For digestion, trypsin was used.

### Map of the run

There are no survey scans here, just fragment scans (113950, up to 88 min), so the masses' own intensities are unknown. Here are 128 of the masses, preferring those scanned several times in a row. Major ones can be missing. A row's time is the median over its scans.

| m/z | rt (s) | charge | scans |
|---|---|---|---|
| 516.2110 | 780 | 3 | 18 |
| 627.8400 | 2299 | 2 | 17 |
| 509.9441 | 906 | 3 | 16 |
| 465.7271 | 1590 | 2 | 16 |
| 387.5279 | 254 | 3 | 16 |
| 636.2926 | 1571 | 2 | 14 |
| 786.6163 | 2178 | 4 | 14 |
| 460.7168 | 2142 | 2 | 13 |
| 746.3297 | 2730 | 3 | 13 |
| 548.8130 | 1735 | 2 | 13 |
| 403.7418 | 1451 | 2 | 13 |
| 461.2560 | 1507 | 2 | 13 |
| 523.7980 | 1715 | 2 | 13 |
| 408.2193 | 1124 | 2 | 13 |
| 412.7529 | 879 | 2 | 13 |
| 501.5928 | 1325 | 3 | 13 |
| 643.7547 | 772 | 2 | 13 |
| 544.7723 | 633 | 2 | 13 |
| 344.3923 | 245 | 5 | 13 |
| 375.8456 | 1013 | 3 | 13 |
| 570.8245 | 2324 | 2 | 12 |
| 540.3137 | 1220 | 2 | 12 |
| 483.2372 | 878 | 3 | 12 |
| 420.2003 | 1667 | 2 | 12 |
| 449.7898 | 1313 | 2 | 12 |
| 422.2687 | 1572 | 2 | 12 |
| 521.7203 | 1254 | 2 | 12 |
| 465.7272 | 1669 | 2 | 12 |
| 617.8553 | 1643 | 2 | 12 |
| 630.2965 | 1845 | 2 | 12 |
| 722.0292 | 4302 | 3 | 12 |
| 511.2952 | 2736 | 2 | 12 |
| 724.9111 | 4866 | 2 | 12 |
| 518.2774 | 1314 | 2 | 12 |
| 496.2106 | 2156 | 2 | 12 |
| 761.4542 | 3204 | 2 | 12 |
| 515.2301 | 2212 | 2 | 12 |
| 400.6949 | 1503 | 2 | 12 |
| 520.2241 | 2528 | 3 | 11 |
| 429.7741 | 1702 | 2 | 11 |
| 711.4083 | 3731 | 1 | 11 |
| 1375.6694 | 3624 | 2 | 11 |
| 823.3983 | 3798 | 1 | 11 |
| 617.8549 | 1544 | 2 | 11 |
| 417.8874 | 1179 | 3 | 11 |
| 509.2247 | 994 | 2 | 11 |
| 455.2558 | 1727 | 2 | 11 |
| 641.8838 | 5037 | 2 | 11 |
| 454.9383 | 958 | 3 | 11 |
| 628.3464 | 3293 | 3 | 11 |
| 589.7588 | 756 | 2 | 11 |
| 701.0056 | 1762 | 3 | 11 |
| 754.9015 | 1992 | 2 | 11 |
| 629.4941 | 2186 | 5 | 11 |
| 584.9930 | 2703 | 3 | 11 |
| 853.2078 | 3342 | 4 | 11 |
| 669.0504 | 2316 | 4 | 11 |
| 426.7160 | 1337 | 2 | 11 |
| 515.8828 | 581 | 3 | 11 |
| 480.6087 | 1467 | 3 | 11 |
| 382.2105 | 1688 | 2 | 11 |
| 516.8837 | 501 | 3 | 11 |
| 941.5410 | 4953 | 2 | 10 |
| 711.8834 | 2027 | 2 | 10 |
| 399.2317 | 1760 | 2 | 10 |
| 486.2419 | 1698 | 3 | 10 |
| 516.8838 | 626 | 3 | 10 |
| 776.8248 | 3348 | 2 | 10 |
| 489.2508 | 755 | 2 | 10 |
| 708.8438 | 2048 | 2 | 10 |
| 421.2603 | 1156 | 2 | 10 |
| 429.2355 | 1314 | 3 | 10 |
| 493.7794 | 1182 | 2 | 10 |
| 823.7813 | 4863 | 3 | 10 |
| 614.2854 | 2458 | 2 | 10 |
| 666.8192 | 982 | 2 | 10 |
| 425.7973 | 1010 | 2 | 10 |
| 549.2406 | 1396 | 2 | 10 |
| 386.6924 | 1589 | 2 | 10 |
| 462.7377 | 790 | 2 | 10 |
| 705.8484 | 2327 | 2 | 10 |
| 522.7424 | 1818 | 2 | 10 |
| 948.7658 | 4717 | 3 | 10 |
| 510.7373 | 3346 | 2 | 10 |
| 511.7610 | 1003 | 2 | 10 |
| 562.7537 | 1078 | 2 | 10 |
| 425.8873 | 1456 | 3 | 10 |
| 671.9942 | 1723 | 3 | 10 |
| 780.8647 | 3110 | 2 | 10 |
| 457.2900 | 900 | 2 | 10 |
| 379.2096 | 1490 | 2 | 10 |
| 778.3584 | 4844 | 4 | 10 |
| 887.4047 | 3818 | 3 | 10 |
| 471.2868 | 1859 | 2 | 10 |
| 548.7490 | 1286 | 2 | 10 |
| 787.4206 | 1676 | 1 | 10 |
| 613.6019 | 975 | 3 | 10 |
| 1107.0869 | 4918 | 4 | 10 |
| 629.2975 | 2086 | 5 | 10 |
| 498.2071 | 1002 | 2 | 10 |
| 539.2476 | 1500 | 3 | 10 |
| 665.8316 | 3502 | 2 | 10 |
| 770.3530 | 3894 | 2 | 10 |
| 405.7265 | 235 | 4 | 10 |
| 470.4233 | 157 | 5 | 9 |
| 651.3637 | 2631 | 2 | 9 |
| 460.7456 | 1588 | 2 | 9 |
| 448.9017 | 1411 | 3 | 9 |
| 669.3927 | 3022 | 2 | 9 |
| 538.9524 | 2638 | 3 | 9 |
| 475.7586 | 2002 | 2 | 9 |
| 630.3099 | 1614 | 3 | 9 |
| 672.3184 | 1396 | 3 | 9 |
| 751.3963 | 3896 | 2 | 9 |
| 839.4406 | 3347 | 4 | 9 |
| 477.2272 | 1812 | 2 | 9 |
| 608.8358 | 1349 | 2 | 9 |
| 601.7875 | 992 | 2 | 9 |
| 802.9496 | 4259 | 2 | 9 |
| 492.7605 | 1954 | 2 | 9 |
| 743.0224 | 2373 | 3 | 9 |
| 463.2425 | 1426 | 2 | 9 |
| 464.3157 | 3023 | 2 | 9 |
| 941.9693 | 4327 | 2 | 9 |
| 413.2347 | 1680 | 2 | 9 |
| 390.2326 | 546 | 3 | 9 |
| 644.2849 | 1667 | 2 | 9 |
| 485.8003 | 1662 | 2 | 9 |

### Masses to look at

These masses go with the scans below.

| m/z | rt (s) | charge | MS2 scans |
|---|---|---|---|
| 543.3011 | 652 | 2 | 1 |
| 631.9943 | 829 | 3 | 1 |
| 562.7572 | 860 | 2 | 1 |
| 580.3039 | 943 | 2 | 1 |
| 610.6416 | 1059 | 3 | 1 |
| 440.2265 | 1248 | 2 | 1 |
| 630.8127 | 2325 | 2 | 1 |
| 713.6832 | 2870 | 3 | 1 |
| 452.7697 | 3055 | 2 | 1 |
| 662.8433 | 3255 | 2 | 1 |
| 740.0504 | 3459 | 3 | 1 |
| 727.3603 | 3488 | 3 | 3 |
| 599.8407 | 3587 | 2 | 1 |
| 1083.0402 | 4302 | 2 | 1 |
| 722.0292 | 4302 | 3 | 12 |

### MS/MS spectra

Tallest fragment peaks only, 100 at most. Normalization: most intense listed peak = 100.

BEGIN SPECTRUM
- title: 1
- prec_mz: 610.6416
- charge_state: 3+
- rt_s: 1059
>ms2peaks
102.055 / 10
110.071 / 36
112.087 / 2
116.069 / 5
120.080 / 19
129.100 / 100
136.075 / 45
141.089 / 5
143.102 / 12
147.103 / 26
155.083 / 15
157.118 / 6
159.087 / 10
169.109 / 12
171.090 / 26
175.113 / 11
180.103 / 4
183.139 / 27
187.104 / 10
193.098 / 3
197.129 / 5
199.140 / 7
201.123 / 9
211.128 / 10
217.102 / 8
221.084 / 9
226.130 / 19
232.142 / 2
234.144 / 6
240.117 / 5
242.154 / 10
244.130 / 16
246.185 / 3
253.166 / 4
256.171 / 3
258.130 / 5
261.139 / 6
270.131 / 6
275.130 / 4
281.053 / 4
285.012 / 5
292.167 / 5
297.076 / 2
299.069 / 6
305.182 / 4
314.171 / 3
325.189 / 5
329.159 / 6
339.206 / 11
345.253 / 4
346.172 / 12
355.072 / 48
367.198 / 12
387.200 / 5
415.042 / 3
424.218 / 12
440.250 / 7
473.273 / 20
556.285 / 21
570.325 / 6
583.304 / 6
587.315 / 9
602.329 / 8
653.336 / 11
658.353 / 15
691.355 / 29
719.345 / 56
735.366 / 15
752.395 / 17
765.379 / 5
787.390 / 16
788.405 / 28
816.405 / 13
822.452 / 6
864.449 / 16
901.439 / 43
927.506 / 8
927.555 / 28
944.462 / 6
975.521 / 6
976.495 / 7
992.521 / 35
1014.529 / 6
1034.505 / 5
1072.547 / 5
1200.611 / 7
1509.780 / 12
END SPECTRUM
Peaks accounted for:
* 719.345 = b7+
* 136.075 = imm(Y)
* 901.439 = y9+
* 691.355 = a7+
* 788.405 = a8+
* 556.285 = b6+
* 473.273 = y5+
* 787.390 = y8+
* 658.353 = y7+
* 816.405 = b8+
* 102.055 = imm(E)
* 587.315 = y6+
* 1014.529 = y10+
* 234.144 = y2+
* 270.131 = b6-NH3++
* 329.159 = b3+
* 325.189 = internal PIN
* 305.182 = y3+
* 180.103 = y4-NH3++
* 112.087 = imm(R-NH3)
Sequence: GRN[Deamidated]GLGYPINEANPAASK (0.95)

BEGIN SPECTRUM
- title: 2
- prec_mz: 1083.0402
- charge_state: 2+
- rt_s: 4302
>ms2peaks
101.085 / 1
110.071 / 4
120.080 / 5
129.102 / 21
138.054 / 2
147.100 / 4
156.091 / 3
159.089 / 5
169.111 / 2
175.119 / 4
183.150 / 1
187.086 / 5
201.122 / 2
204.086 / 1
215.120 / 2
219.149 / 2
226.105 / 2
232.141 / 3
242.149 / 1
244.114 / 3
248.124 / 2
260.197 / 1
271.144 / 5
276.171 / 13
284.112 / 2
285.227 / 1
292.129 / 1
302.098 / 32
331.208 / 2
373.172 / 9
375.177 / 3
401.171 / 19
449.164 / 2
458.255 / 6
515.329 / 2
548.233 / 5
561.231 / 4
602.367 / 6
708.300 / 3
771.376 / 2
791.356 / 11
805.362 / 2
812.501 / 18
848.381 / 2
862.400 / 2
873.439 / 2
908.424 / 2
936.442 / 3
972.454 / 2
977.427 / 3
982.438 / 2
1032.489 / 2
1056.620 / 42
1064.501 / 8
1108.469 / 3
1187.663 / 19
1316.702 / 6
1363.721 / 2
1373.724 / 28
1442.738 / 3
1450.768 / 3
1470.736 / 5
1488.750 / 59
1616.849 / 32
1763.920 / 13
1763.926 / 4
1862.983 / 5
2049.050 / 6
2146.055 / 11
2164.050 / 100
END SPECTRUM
Peaks accounted for:
* 1488.750 = y14+
* 1056.620 = y10+
* 1616.849 = y15+
* 302.098 = b3+
* 1373.724 = y13+
* 1187.663 = y11+
* 401.171 = b4+
* 812.501 = y8+
* 1763.920 = y16+
* 276.171 = internal FK
* 791.356 = b7+
* 373.172 = a4+
* 1316.702 = y12+
* 602.367 = y6+
* 2049.050 = y19+
* 548.233 = b5+
* 1862.983 = y17+
* 1470.736 = y14-H2O+
* 120.080 = imm(F)
* 175.119 = y1+
* 232.141 = y2+
* 977.427 = b9+
* 1108.469 = b10+
* 515.329 = y5+
* 908.424 = b17-H2O++
* 848.381 = b8+
* 331.208 = y3+
* 201.122 = internal IS
Sequence: DADVFKN[Deamidated]GEMPFPISLAVGR as its M+1 isotope (0.90)

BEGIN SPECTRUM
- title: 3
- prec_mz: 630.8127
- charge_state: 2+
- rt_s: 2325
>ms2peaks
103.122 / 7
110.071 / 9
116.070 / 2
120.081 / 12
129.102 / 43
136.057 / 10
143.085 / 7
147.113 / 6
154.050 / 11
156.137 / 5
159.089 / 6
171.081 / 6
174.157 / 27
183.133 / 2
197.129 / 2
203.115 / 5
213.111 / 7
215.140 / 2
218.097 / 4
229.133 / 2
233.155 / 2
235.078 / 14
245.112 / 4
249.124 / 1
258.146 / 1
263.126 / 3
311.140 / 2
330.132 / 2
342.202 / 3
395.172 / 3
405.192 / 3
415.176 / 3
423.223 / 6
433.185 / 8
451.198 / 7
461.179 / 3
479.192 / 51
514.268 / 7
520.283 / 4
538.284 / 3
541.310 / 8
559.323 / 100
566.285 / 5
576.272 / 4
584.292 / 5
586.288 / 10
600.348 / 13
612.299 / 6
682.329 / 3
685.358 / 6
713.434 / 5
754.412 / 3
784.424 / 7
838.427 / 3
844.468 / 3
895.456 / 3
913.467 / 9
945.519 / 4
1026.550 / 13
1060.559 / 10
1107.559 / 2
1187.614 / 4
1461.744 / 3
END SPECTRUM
Peaks accounted for:
* 129.102 = y1-H2O+
* 235.078 = b2+
* 1026.550 = y8+
* 120.081 = imm(F)
* 586.288 = y4+
* 913.467 = y7+
* 784.424 = y6+
* 147.113 = y1+
* 685.358 = y5+
* 423.223 = y3+
* 576.272 = b5+
* 895.456 = y7-H2O+
* 258.146 = y2-H2O+
Sequence: SM[Oxidation]LEVVYFEK (0.99)

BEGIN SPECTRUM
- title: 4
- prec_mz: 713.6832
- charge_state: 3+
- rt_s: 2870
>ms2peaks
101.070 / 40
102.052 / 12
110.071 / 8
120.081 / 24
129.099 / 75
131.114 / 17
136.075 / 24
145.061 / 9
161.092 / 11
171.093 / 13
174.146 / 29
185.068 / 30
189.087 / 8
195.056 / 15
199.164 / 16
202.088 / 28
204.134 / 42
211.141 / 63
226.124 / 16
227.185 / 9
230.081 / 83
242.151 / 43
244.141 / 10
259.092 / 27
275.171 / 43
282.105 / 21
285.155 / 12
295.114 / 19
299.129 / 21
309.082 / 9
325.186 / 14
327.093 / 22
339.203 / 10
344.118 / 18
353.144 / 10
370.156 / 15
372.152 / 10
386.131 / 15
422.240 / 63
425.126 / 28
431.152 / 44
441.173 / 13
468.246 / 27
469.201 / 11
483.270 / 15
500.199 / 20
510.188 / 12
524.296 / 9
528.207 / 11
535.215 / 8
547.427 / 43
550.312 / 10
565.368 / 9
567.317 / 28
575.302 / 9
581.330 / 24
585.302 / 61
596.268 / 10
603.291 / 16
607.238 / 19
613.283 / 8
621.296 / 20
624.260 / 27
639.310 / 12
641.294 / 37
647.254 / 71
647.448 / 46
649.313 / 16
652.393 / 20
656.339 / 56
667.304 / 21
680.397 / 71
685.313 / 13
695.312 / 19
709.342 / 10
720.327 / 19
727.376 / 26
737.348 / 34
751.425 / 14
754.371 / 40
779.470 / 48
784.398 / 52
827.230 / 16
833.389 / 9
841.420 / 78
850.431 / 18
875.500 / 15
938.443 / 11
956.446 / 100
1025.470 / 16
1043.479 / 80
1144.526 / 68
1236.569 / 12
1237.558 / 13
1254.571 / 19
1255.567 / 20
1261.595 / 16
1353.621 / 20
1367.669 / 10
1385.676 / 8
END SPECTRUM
Peaks accounted for:
* 956.446 = y10+
* 1043.479 = y11+
* 841.420 = y9+
* 1144.526 = y12+
* 422.240 = y4+
* 585.302 = y5+
* 656.339 = y6+
* 784.398 = y8+
* 431.152 = b4+
* 242.151 = internal LQ
* 275.171 = y3+
* 204.134 = y2+
* 101.070 = imm(Q)
* 754.371 = b7+
* 641.294 = b6+
* 737.348 = b7-NH3+
* 624.260 = b6-NH3+
* 727.376 = y7+
* 136.075 = imm(Y)
* 120.081 = imm(F)
* 327.093 = b3-NH3+
* 1255.567 = y13-NH3+
* 1254.571 = y13-H2O+
* 850.431 = b8-NH3+
* 344.118 = b3+
* 1025.470 = y11-H2O+
* 639.310 = y6-NH3+
* 161.092 = internal TS-CO
* 528.207 = b5+
* 1367.669 = y14-H2O+
* 565.368 = internal PIILQ
* 1385.676 = y14+
* 189.087 = internal TS
Sequence: DNNSPIILQTSN[Deamidated]GGAAYFAGK (0.99)

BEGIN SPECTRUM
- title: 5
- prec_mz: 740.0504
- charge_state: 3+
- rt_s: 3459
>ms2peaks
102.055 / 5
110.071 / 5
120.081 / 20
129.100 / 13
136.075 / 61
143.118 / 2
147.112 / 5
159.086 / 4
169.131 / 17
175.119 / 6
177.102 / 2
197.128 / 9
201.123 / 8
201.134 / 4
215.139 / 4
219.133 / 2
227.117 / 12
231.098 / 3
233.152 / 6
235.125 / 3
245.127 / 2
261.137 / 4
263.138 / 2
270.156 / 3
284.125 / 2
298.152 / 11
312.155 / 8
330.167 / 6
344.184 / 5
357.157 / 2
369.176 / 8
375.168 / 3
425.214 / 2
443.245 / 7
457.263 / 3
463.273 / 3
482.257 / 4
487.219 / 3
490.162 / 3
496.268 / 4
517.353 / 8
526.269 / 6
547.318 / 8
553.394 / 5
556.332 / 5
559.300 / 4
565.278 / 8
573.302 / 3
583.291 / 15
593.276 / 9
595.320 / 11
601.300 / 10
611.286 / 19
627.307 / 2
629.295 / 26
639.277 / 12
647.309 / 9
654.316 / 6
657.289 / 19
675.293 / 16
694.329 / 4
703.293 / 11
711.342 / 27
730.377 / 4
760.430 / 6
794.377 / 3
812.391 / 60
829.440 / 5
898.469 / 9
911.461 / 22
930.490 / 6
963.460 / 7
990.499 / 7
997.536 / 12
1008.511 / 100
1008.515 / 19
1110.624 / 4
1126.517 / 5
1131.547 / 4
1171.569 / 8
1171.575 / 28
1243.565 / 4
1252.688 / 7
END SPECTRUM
Peaks accounted for:
* 1008.511 = y9+
* 136.075 = imm(Y)
* 812.391 = y7+
* 1171.575 = y10+
* 711.342 = y6+
* 911.461 = y8+
* 120.081 = imm(F)
* 197.128 = internal PV
* 201.123 = b2+
* 312.155 = b3-H2O+
* 990.499 = y9-H2O+
* 443.245 = b4+
* 930.490 = b9-H2O+
* 526.269 = y4+
* 760.430 = b7+
* 654.316 = y5+
* 175.119 = y1+
* 330.167 = b3+
* 344.184 = internal TEL
* 556.332 = b5+
* 102.055 = imm(E)
* 829.440 = b8-H2O+
* 794.377 = y7-H2O+
* 231.098 = internal TE
* 457.263 = internal TELL
* 425.214 = y3+
* 627.307 = y11-NH3++
* 263.138 = internal VY
* 245.127 = y2-NH3+
Sequence: VTELLGFSTVYPVTGQTYSR (0.99)

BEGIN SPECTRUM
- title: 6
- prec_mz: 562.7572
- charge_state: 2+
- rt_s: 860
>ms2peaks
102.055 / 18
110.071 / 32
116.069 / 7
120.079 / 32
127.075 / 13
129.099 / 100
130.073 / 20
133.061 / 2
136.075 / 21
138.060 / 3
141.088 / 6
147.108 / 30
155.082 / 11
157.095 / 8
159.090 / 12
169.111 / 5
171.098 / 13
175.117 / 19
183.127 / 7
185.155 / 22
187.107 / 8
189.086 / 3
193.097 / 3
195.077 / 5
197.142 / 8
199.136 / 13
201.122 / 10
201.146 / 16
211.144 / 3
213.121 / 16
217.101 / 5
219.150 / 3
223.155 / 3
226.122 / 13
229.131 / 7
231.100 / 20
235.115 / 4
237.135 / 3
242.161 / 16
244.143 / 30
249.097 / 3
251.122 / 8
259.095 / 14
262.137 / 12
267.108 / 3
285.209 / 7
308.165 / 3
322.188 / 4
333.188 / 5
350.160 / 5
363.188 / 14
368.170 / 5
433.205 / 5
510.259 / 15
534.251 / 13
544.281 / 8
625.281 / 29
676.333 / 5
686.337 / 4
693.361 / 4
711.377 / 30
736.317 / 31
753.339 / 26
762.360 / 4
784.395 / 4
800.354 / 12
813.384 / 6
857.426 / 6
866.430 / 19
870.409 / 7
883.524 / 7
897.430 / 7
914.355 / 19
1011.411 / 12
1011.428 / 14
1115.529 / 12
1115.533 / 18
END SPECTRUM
Peaks accounted for:
* 120.079 = imm(F)
* 736.317 = y6-NH3+
* 625.281 = y5+
* 753.339 = y6+
* 231.100 = a2+
* 866.430 = y7+
* 102.055 = a1+
* 510.259 = y4+
* 363.188 = y3+
* 259.095 = b2+
* 262.137 = y2+
* 368.170 = y6-H2O++
Sequence: EEIQDFTDK (0.99)

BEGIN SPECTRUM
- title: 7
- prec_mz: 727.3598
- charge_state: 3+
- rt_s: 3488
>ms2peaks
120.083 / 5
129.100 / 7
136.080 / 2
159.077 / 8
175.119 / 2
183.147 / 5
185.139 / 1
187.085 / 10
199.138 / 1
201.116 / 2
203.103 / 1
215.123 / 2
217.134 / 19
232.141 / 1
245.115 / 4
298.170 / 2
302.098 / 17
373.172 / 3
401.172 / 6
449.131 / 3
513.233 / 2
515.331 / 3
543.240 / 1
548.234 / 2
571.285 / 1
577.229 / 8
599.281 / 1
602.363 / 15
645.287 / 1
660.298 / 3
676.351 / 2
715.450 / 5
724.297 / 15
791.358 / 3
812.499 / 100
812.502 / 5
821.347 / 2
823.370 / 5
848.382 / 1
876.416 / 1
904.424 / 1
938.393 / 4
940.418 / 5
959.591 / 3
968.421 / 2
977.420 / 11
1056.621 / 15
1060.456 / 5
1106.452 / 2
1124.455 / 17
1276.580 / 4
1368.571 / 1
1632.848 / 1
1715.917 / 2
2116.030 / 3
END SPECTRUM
Peaks accounted for:
* 812.499 = y8+
* 1124.455 = b10+
* 302.098 = b3+
* 1056.621 = y10+
* 602.363 = y6+
* 977.420 = b9+
* 159.077 = a2+
* 401.172 = b4+
* 715.450 = y7+
* 120.083 = imm(F)
* 1060.456 = b10-CH4SO+
* 373.172 = a4+
* 449.131 = internal N[Deamidated]GEM[Oxidation]
* 515.331 = y5+
* 791.358 = b7+
* 548.234 = b5+
* 175.119 = y1+
* 1106.452 = b10-H2O+
* 1715.917 = y16-CH4SO+
* 848.382 = b8+
* 232.141 = y2+
* 1632.848 = y15+
* 1368.571 = b12+
Sequence: DADVFKN[Deamidated]GEM[Oxidation]PFPISLAVGR (0.98)

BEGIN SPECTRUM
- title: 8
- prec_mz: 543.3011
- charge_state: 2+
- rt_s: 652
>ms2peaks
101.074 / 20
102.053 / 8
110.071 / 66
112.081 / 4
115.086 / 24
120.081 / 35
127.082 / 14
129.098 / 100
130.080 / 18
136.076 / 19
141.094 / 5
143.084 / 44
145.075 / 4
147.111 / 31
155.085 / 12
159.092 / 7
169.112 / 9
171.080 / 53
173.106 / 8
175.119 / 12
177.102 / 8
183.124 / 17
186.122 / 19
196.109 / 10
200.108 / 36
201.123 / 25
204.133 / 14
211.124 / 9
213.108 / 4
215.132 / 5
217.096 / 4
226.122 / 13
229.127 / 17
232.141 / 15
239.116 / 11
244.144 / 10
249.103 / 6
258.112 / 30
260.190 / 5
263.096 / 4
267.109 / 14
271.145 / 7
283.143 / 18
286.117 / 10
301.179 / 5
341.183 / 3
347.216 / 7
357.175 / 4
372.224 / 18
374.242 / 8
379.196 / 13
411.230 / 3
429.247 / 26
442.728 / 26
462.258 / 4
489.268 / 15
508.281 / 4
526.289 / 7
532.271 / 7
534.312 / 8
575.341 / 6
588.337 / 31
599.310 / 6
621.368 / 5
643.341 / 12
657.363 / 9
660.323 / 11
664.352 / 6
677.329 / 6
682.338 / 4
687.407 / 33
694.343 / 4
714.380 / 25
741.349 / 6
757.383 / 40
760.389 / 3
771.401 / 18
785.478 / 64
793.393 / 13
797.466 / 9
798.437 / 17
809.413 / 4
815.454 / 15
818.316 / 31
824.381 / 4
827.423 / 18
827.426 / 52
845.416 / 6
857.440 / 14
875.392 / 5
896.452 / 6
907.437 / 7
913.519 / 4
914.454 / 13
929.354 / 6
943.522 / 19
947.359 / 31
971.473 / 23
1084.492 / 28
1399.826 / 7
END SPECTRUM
Peaks accounted for:
* 143.084 = b2+
* 687.407 = y6+
* 147.111 = y1+
* 588.337 = y5+
* 115.086 = a2+
* 943.522 = y9+
* 798.437 = y7-NH3+
* 815.454 = y7+
* 489.268 = y4+
* 797.466 = y7-H2O+
* 374.242 = y3+
* 271.145 = b4+
* 694.343 = b8-H2O+
Sequence: AAGAQVVDNLK (0.99)

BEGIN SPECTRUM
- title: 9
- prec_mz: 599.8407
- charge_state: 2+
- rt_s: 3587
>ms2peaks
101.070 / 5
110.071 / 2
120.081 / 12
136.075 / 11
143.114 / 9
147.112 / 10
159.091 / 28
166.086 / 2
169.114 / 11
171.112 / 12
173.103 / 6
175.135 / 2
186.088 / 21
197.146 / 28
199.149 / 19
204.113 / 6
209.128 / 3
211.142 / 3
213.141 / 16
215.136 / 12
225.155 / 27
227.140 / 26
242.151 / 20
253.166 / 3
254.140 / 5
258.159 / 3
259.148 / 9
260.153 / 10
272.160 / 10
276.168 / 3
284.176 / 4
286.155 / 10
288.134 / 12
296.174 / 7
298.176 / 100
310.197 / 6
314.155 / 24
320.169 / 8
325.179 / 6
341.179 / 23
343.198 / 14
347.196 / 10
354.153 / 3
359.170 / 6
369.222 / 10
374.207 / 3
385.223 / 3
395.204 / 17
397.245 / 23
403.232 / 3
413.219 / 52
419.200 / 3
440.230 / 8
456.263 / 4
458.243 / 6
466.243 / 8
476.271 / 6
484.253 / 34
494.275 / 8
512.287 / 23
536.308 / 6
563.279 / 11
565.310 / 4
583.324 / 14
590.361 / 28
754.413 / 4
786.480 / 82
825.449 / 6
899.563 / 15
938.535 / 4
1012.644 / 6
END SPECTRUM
Peaks accounted for: nothing assigned
Sequence: none found

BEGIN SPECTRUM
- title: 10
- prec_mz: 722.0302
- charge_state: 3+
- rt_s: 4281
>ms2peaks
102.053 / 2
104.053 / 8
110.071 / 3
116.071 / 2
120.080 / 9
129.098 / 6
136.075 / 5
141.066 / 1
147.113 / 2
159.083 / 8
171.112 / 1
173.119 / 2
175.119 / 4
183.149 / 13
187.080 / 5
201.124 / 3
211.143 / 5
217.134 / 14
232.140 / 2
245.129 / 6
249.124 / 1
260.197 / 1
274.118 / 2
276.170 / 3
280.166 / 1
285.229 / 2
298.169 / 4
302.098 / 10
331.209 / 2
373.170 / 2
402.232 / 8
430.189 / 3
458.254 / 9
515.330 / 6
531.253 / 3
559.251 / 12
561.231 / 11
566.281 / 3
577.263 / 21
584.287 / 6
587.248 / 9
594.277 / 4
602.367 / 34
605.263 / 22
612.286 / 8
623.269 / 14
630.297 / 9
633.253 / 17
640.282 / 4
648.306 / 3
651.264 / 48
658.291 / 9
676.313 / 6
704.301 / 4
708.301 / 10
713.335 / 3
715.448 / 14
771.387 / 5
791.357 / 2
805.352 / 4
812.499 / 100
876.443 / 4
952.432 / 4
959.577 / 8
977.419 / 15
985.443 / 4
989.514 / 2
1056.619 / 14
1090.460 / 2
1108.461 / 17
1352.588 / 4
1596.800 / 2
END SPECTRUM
Compared with scan 7, the neutral mass is about 15.99 Da lighter. The peaks in common include that scan's b9+, y1+, y2+, y5+, y6+, y7+, y8+ and y10+. Shifted by that mass: that scan's b10+ to 1108.461, b12+ to 1352.588.
Peaks accounted for:
* 812.499 = y8+
* 602.367 = y6+
* 1108.461 = b10+
* 977.419 = b9+
* 217.134 = internal PF-CO
* 1056.619 = y10+
* 715.448 = y7+
* 183.149 = internal PI-CO
* 302.098 = b3+
* 120.080 = imm(F)
* 104.053 = imm(M)
* 959.577 = y9+
* 515.330 = y5+
* 245.129 = internal PF
* 211.143 = internal PI
* 175.119 = y1+
* 1352.588 = b12+
* 201.124 = internal IS
* 276.170 = internal FK
* 1090.460 = b10-H2O+
* 232.140 = y2+
* 989.514 = y18++
* 791.357 = b7+
* 331.209 = y3+
* 171.112 = internal AV
Sequence: DADVFKN[Deamidated]GEMPFPISLAVGR (0.95)

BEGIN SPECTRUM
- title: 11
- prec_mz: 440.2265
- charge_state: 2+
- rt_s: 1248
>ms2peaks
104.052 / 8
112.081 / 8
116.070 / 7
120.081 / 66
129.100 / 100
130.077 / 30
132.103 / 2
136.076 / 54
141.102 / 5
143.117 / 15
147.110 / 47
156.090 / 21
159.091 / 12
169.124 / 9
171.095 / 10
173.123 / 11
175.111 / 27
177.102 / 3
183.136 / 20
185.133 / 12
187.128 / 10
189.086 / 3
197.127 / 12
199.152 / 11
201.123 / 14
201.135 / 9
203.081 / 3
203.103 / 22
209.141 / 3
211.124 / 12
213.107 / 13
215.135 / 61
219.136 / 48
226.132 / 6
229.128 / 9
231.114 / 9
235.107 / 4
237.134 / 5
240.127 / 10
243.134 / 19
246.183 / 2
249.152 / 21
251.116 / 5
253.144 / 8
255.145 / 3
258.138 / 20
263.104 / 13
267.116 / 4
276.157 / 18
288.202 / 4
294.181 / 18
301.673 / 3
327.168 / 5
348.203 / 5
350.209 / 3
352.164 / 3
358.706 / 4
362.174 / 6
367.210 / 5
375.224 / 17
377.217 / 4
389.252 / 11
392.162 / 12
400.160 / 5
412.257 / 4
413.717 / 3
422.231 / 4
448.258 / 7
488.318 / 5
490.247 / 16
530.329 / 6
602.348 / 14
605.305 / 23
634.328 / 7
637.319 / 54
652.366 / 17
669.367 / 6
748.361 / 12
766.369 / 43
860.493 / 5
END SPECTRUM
Peaks accounted for:
* 120.081 = imm(F)
* 215.135 = a2+
* 637.319 = y5+
* 766.369 = y6+
* 243.134 = b2+
* 276.157 = y2+
* 375.224 = y3+
* 490.247 = y4+
* 748.361 = y6-H2O+
* 362.174 = internal FDV
Sequence: LEFDVEK (0.50) / IEFDVEK (0.50)
The I/L forms fit the peaks equally well.

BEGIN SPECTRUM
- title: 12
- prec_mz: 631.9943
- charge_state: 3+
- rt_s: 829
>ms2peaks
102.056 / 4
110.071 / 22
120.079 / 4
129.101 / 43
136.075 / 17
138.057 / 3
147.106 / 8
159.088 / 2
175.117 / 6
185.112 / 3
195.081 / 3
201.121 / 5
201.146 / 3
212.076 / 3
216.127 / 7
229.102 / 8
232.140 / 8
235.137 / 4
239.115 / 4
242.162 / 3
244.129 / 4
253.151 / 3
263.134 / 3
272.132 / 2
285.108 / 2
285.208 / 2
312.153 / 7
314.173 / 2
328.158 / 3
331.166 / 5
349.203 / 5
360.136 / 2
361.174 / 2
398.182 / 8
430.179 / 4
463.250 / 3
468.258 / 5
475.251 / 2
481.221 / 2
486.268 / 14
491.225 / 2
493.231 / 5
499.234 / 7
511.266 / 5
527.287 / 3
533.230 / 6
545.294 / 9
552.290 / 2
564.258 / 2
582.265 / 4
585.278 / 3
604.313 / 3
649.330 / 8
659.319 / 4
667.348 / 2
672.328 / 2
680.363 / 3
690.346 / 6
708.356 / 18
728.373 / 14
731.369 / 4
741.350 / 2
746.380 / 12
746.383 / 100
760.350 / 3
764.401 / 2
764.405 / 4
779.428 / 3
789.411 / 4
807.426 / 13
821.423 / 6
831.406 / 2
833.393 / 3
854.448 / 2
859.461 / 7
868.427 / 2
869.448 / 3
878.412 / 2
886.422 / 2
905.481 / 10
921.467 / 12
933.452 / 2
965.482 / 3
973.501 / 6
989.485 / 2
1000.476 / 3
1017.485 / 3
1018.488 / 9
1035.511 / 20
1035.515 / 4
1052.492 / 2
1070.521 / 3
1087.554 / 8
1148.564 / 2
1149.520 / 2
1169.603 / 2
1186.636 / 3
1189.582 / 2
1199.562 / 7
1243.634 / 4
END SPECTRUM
Peaks accounted for:
* 746.383 = y6+
* 129.101 = y1-H2O+
* 110.071 = imm(H)
* 1035.511 = b9+
* 708.356 = b6+
* 136.075 = imm(Y)
* 728.373 = y6-H2O+
* 486.268 = y4+
* 807.426 = b7+
* 921.467 = b8+
* 1018.488 = b9-NH3+
* 545.294 = b5+
* 649.330 = y5+
* 1087.554 = y9+
* 398.182 = internal PYH
* 859.461 = y7+
* 499.234 = internal PYHT
* 690.346 = b6-H2O+
* 468.258 = y4-H2O+
* 493.231 = internal DTLY
* 511.266 = internal IPYH
* 244.129 = internal KD
* 239.115 = internal HT
* 789.411 = b7-H2O+
* 1070.521 = y9-NH3+
* 779.428 = a7+
* 680.363 = a6+
* 527.287 = b5-H2O+
* 491.225 = internal YVNN
* 1169.603 = y10-NH3+
* 831.406 = y14-NH3++
Sequence: SKDTLYVNNIPYHTTK (0.99)

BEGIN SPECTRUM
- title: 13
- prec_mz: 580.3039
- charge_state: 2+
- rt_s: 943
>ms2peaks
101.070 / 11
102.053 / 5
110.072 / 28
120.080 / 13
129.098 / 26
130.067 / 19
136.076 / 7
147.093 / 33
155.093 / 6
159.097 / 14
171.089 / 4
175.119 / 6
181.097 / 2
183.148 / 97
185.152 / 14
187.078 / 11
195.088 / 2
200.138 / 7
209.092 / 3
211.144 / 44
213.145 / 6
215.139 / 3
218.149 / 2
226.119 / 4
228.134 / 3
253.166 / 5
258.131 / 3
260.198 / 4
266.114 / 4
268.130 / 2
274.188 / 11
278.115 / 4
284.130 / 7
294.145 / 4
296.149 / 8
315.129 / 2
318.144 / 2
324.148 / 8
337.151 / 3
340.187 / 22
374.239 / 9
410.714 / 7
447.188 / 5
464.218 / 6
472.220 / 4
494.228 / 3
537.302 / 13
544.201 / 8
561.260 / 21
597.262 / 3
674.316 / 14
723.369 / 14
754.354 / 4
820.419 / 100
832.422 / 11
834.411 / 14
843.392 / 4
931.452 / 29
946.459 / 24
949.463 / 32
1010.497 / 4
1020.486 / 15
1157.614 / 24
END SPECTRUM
Peaks accounted for:
* 820.419 = y7+
* 183.148 = a2+
* 211.144 = b2+
* 949.463 = y8+
* 931.452 = y8-H2O+
* 340.187 = b3+
* 723.369 = y6+
* 674.316 = internal PGEYNI
* 537.302 = y4+
* 374.239 = y3+
* 136.076 = imm(Y)
* 200.138 = internal NI-CO
* 410.714 = y7++
* 447.188 = internal PGEY
* 260.198 = y2+
* 278.115 = internal YN
* 228.134 = internal NI
Sequence: PIEPGEYNIK (0.99)

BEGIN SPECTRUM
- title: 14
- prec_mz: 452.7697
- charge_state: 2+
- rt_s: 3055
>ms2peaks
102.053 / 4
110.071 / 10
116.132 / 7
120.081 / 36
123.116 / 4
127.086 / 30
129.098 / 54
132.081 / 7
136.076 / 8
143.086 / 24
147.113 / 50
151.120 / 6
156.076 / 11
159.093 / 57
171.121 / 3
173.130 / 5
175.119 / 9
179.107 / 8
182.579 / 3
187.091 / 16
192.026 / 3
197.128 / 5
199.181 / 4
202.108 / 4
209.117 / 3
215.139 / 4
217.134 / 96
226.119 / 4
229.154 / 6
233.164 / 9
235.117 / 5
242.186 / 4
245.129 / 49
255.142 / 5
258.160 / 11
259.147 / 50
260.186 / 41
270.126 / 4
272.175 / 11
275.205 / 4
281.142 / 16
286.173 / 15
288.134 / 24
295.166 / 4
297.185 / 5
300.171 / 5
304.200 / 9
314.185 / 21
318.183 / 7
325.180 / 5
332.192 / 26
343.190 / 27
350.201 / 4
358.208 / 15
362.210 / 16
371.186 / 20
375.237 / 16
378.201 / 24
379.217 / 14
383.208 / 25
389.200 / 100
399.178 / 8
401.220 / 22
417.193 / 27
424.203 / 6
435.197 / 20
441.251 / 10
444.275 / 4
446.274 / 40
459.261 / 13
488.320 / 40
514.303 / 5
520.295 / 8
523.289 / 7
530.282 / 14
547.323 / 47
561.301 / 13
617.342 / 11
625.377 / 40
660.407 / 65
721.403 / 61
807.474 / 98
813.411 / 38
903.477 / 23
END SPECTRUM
Peaks accounted for:
* 807.474 = y6+
* 217.134 = a2+
* 660.407 = y5+
* 159.093 = imm(W)
* 147.113 = y1+
* 245.129 = b2+
* 547.323 = y4+
* 446.274 = y3+
* 120.081 = imm(F)
* 383.208 = internal ITW-H2O
* 401.220 = internal ITW
* 362.210 = internal FIT
* 358.208 = b3+
* 459.261 = b4+
* 441.251 = b4-H2O+
* 514.303 = internal ITWL
* 242.186 = y2-H2O+
Sequence: PFITWLK (0.98)

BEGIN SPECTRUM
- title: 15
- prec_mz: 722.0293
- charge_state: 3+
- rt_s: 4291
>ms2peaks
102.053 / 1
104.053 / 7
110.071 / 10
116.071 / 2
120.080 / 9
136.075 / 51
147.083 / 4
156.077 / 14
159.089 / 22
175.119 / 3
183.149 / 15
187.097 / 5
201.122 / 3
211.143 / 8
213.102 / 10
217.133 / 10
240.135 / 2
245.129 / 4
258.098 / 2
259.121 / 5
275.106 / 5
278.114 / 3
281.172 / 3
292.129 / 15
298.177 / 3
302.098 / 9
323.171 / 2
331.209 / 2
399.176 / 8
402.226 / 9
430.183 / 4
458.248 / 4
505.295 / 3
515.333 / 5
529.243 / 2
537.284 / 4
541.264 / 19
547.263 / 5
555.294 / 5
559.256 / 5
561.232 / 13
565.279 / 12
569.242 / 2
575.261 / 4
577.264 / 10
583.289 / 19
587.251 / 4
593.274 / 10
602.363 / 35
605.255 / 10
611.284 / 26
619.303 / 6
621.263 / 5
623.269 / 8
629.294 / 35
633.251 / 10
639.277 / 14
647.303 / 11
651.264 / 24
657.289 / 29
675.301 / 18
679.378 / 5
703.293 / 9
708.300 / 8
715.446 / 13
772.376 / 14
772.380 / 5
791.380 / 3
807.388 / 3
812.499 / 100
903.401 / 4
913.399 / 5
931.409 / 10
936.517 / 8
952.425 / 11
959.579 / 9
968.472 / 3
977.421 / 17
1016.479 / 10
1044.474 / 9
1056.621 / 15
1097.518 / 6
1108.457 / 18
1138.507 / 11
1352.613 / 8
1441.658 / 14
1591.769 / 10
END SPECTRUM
The same precursor as scan 10 and at about the same time. Recurring here: scan 10's b10+, y1+, y3+, y5+, y6+, y7+, y8+ and y10+.
Peaks accounted for:
* 812.499 = y8+
* 602.363 = y6+
* 1108.457 = b10+
* 977.421 = b9+
* 1056.621 = y10+
* 715.446 = y7+
* 120.080 = imm(F)
* 302.098 = b3+
* 104.053 = imm(M)
* 515.333 = y5+
* 298.177 = internal PIS
* 175.119 = y1+
* 331.209 = y3+
Sequence: DADVFKN[Deamidated]GEMPFPISLAVGR (0.90)

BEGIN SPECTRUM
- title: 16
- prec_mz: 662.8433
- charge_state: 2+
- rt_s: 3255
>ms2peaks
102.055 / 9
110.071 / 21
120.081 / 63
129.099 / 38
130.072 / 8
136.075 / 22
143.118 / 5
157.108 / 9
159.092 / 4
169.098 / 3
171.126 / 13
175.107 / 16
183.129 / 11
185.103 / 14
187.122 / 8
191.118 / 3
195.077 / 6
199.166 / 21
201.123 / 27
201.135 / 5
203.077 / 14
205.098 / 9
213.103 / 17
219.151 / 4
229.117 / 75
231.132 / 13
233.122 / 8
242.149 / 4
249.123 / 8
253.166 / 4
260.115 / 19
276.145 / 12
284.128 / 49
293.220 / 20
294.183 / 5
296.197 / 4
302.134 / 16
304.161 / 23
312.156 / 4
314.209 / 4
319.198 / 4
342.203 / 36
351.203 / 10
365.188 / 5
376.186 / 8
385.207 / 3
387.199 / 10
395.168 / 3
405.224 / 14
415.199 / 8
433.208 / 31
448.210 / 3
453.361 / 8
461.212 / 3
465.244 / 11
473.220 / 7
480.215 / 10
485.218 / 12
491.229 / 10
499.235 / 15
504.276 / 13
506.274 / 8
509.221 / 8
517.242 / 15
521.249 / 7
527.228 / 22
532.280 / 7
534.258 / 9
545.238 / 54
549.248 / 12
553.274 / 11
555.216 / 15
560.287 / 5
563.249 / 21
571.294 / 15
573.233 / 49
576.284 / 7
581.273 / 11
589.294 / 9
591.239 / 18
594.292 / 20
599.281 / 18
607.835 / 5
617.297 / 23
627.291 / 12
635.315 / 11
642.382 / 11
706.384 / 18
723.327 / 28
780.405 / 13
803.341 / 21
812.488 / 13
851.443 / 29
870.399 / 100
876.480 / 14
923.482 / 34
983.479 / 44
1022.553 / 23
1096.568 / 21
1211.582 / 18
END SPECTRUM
Peaks accounted for:
* 870.399 = y7+
* 229.117 = b2+
* 120.081 = imm(F)
* 983.479 = y8+
* 342.203 = b3+
* 723.327 = y6+
* 201.123 = a2+
* 1096.568 = y9+
* 594.292 = y5+
* 1211.582 = y10+
* 465.244 = y4+
* 351.203 = y3+
* 102.055 = imm(E)
* 576.284 = y5-H2O+
* 294.183 = y2+
* 314.209 = a3+
Sequence: IDLLFEENGFK (0.99)

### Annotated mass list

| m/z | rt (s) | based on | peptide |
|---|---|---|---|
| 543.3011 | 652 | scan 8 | AAGAQVVDNLK |
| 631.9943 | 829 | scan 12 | SKDTLYVNNIPYHTTK |
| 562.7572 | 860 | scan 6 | EEIQDFTDK |
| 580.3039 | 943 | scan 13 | PIEPGEYNIK |
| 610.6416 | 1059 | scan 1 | GRN[Deamidated]GLGYPINEANPAASK |
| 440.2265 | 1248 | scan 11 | LEFDVEK (I or L uncertain) |
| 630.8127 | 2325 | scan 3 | SM[Oxidation]LEVVYFEK |
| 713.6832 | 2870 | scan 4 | DNNSPIILQTSN[Deamidated]GGAAYFAGK |
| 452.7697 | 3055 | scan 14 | PFITWLK |
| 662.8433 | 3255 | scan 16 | IDLLFEENGFK |
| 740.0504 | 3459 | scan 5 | VTELLGFSTVYPVTGQTYSR |
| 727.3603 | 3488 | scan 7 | DADVFKN[Deamidated]GEM[Oxidation]PFPISLAVGR |
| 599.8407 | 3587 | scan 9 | unknown |
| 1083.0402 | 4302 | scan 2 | DADVFKN[Deamidated]GEMPFPISLAVGR as its M+1 isotope |
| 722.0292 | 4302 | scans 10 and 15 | DADVFKN[Deamidated]GEMPFPISLAVGR |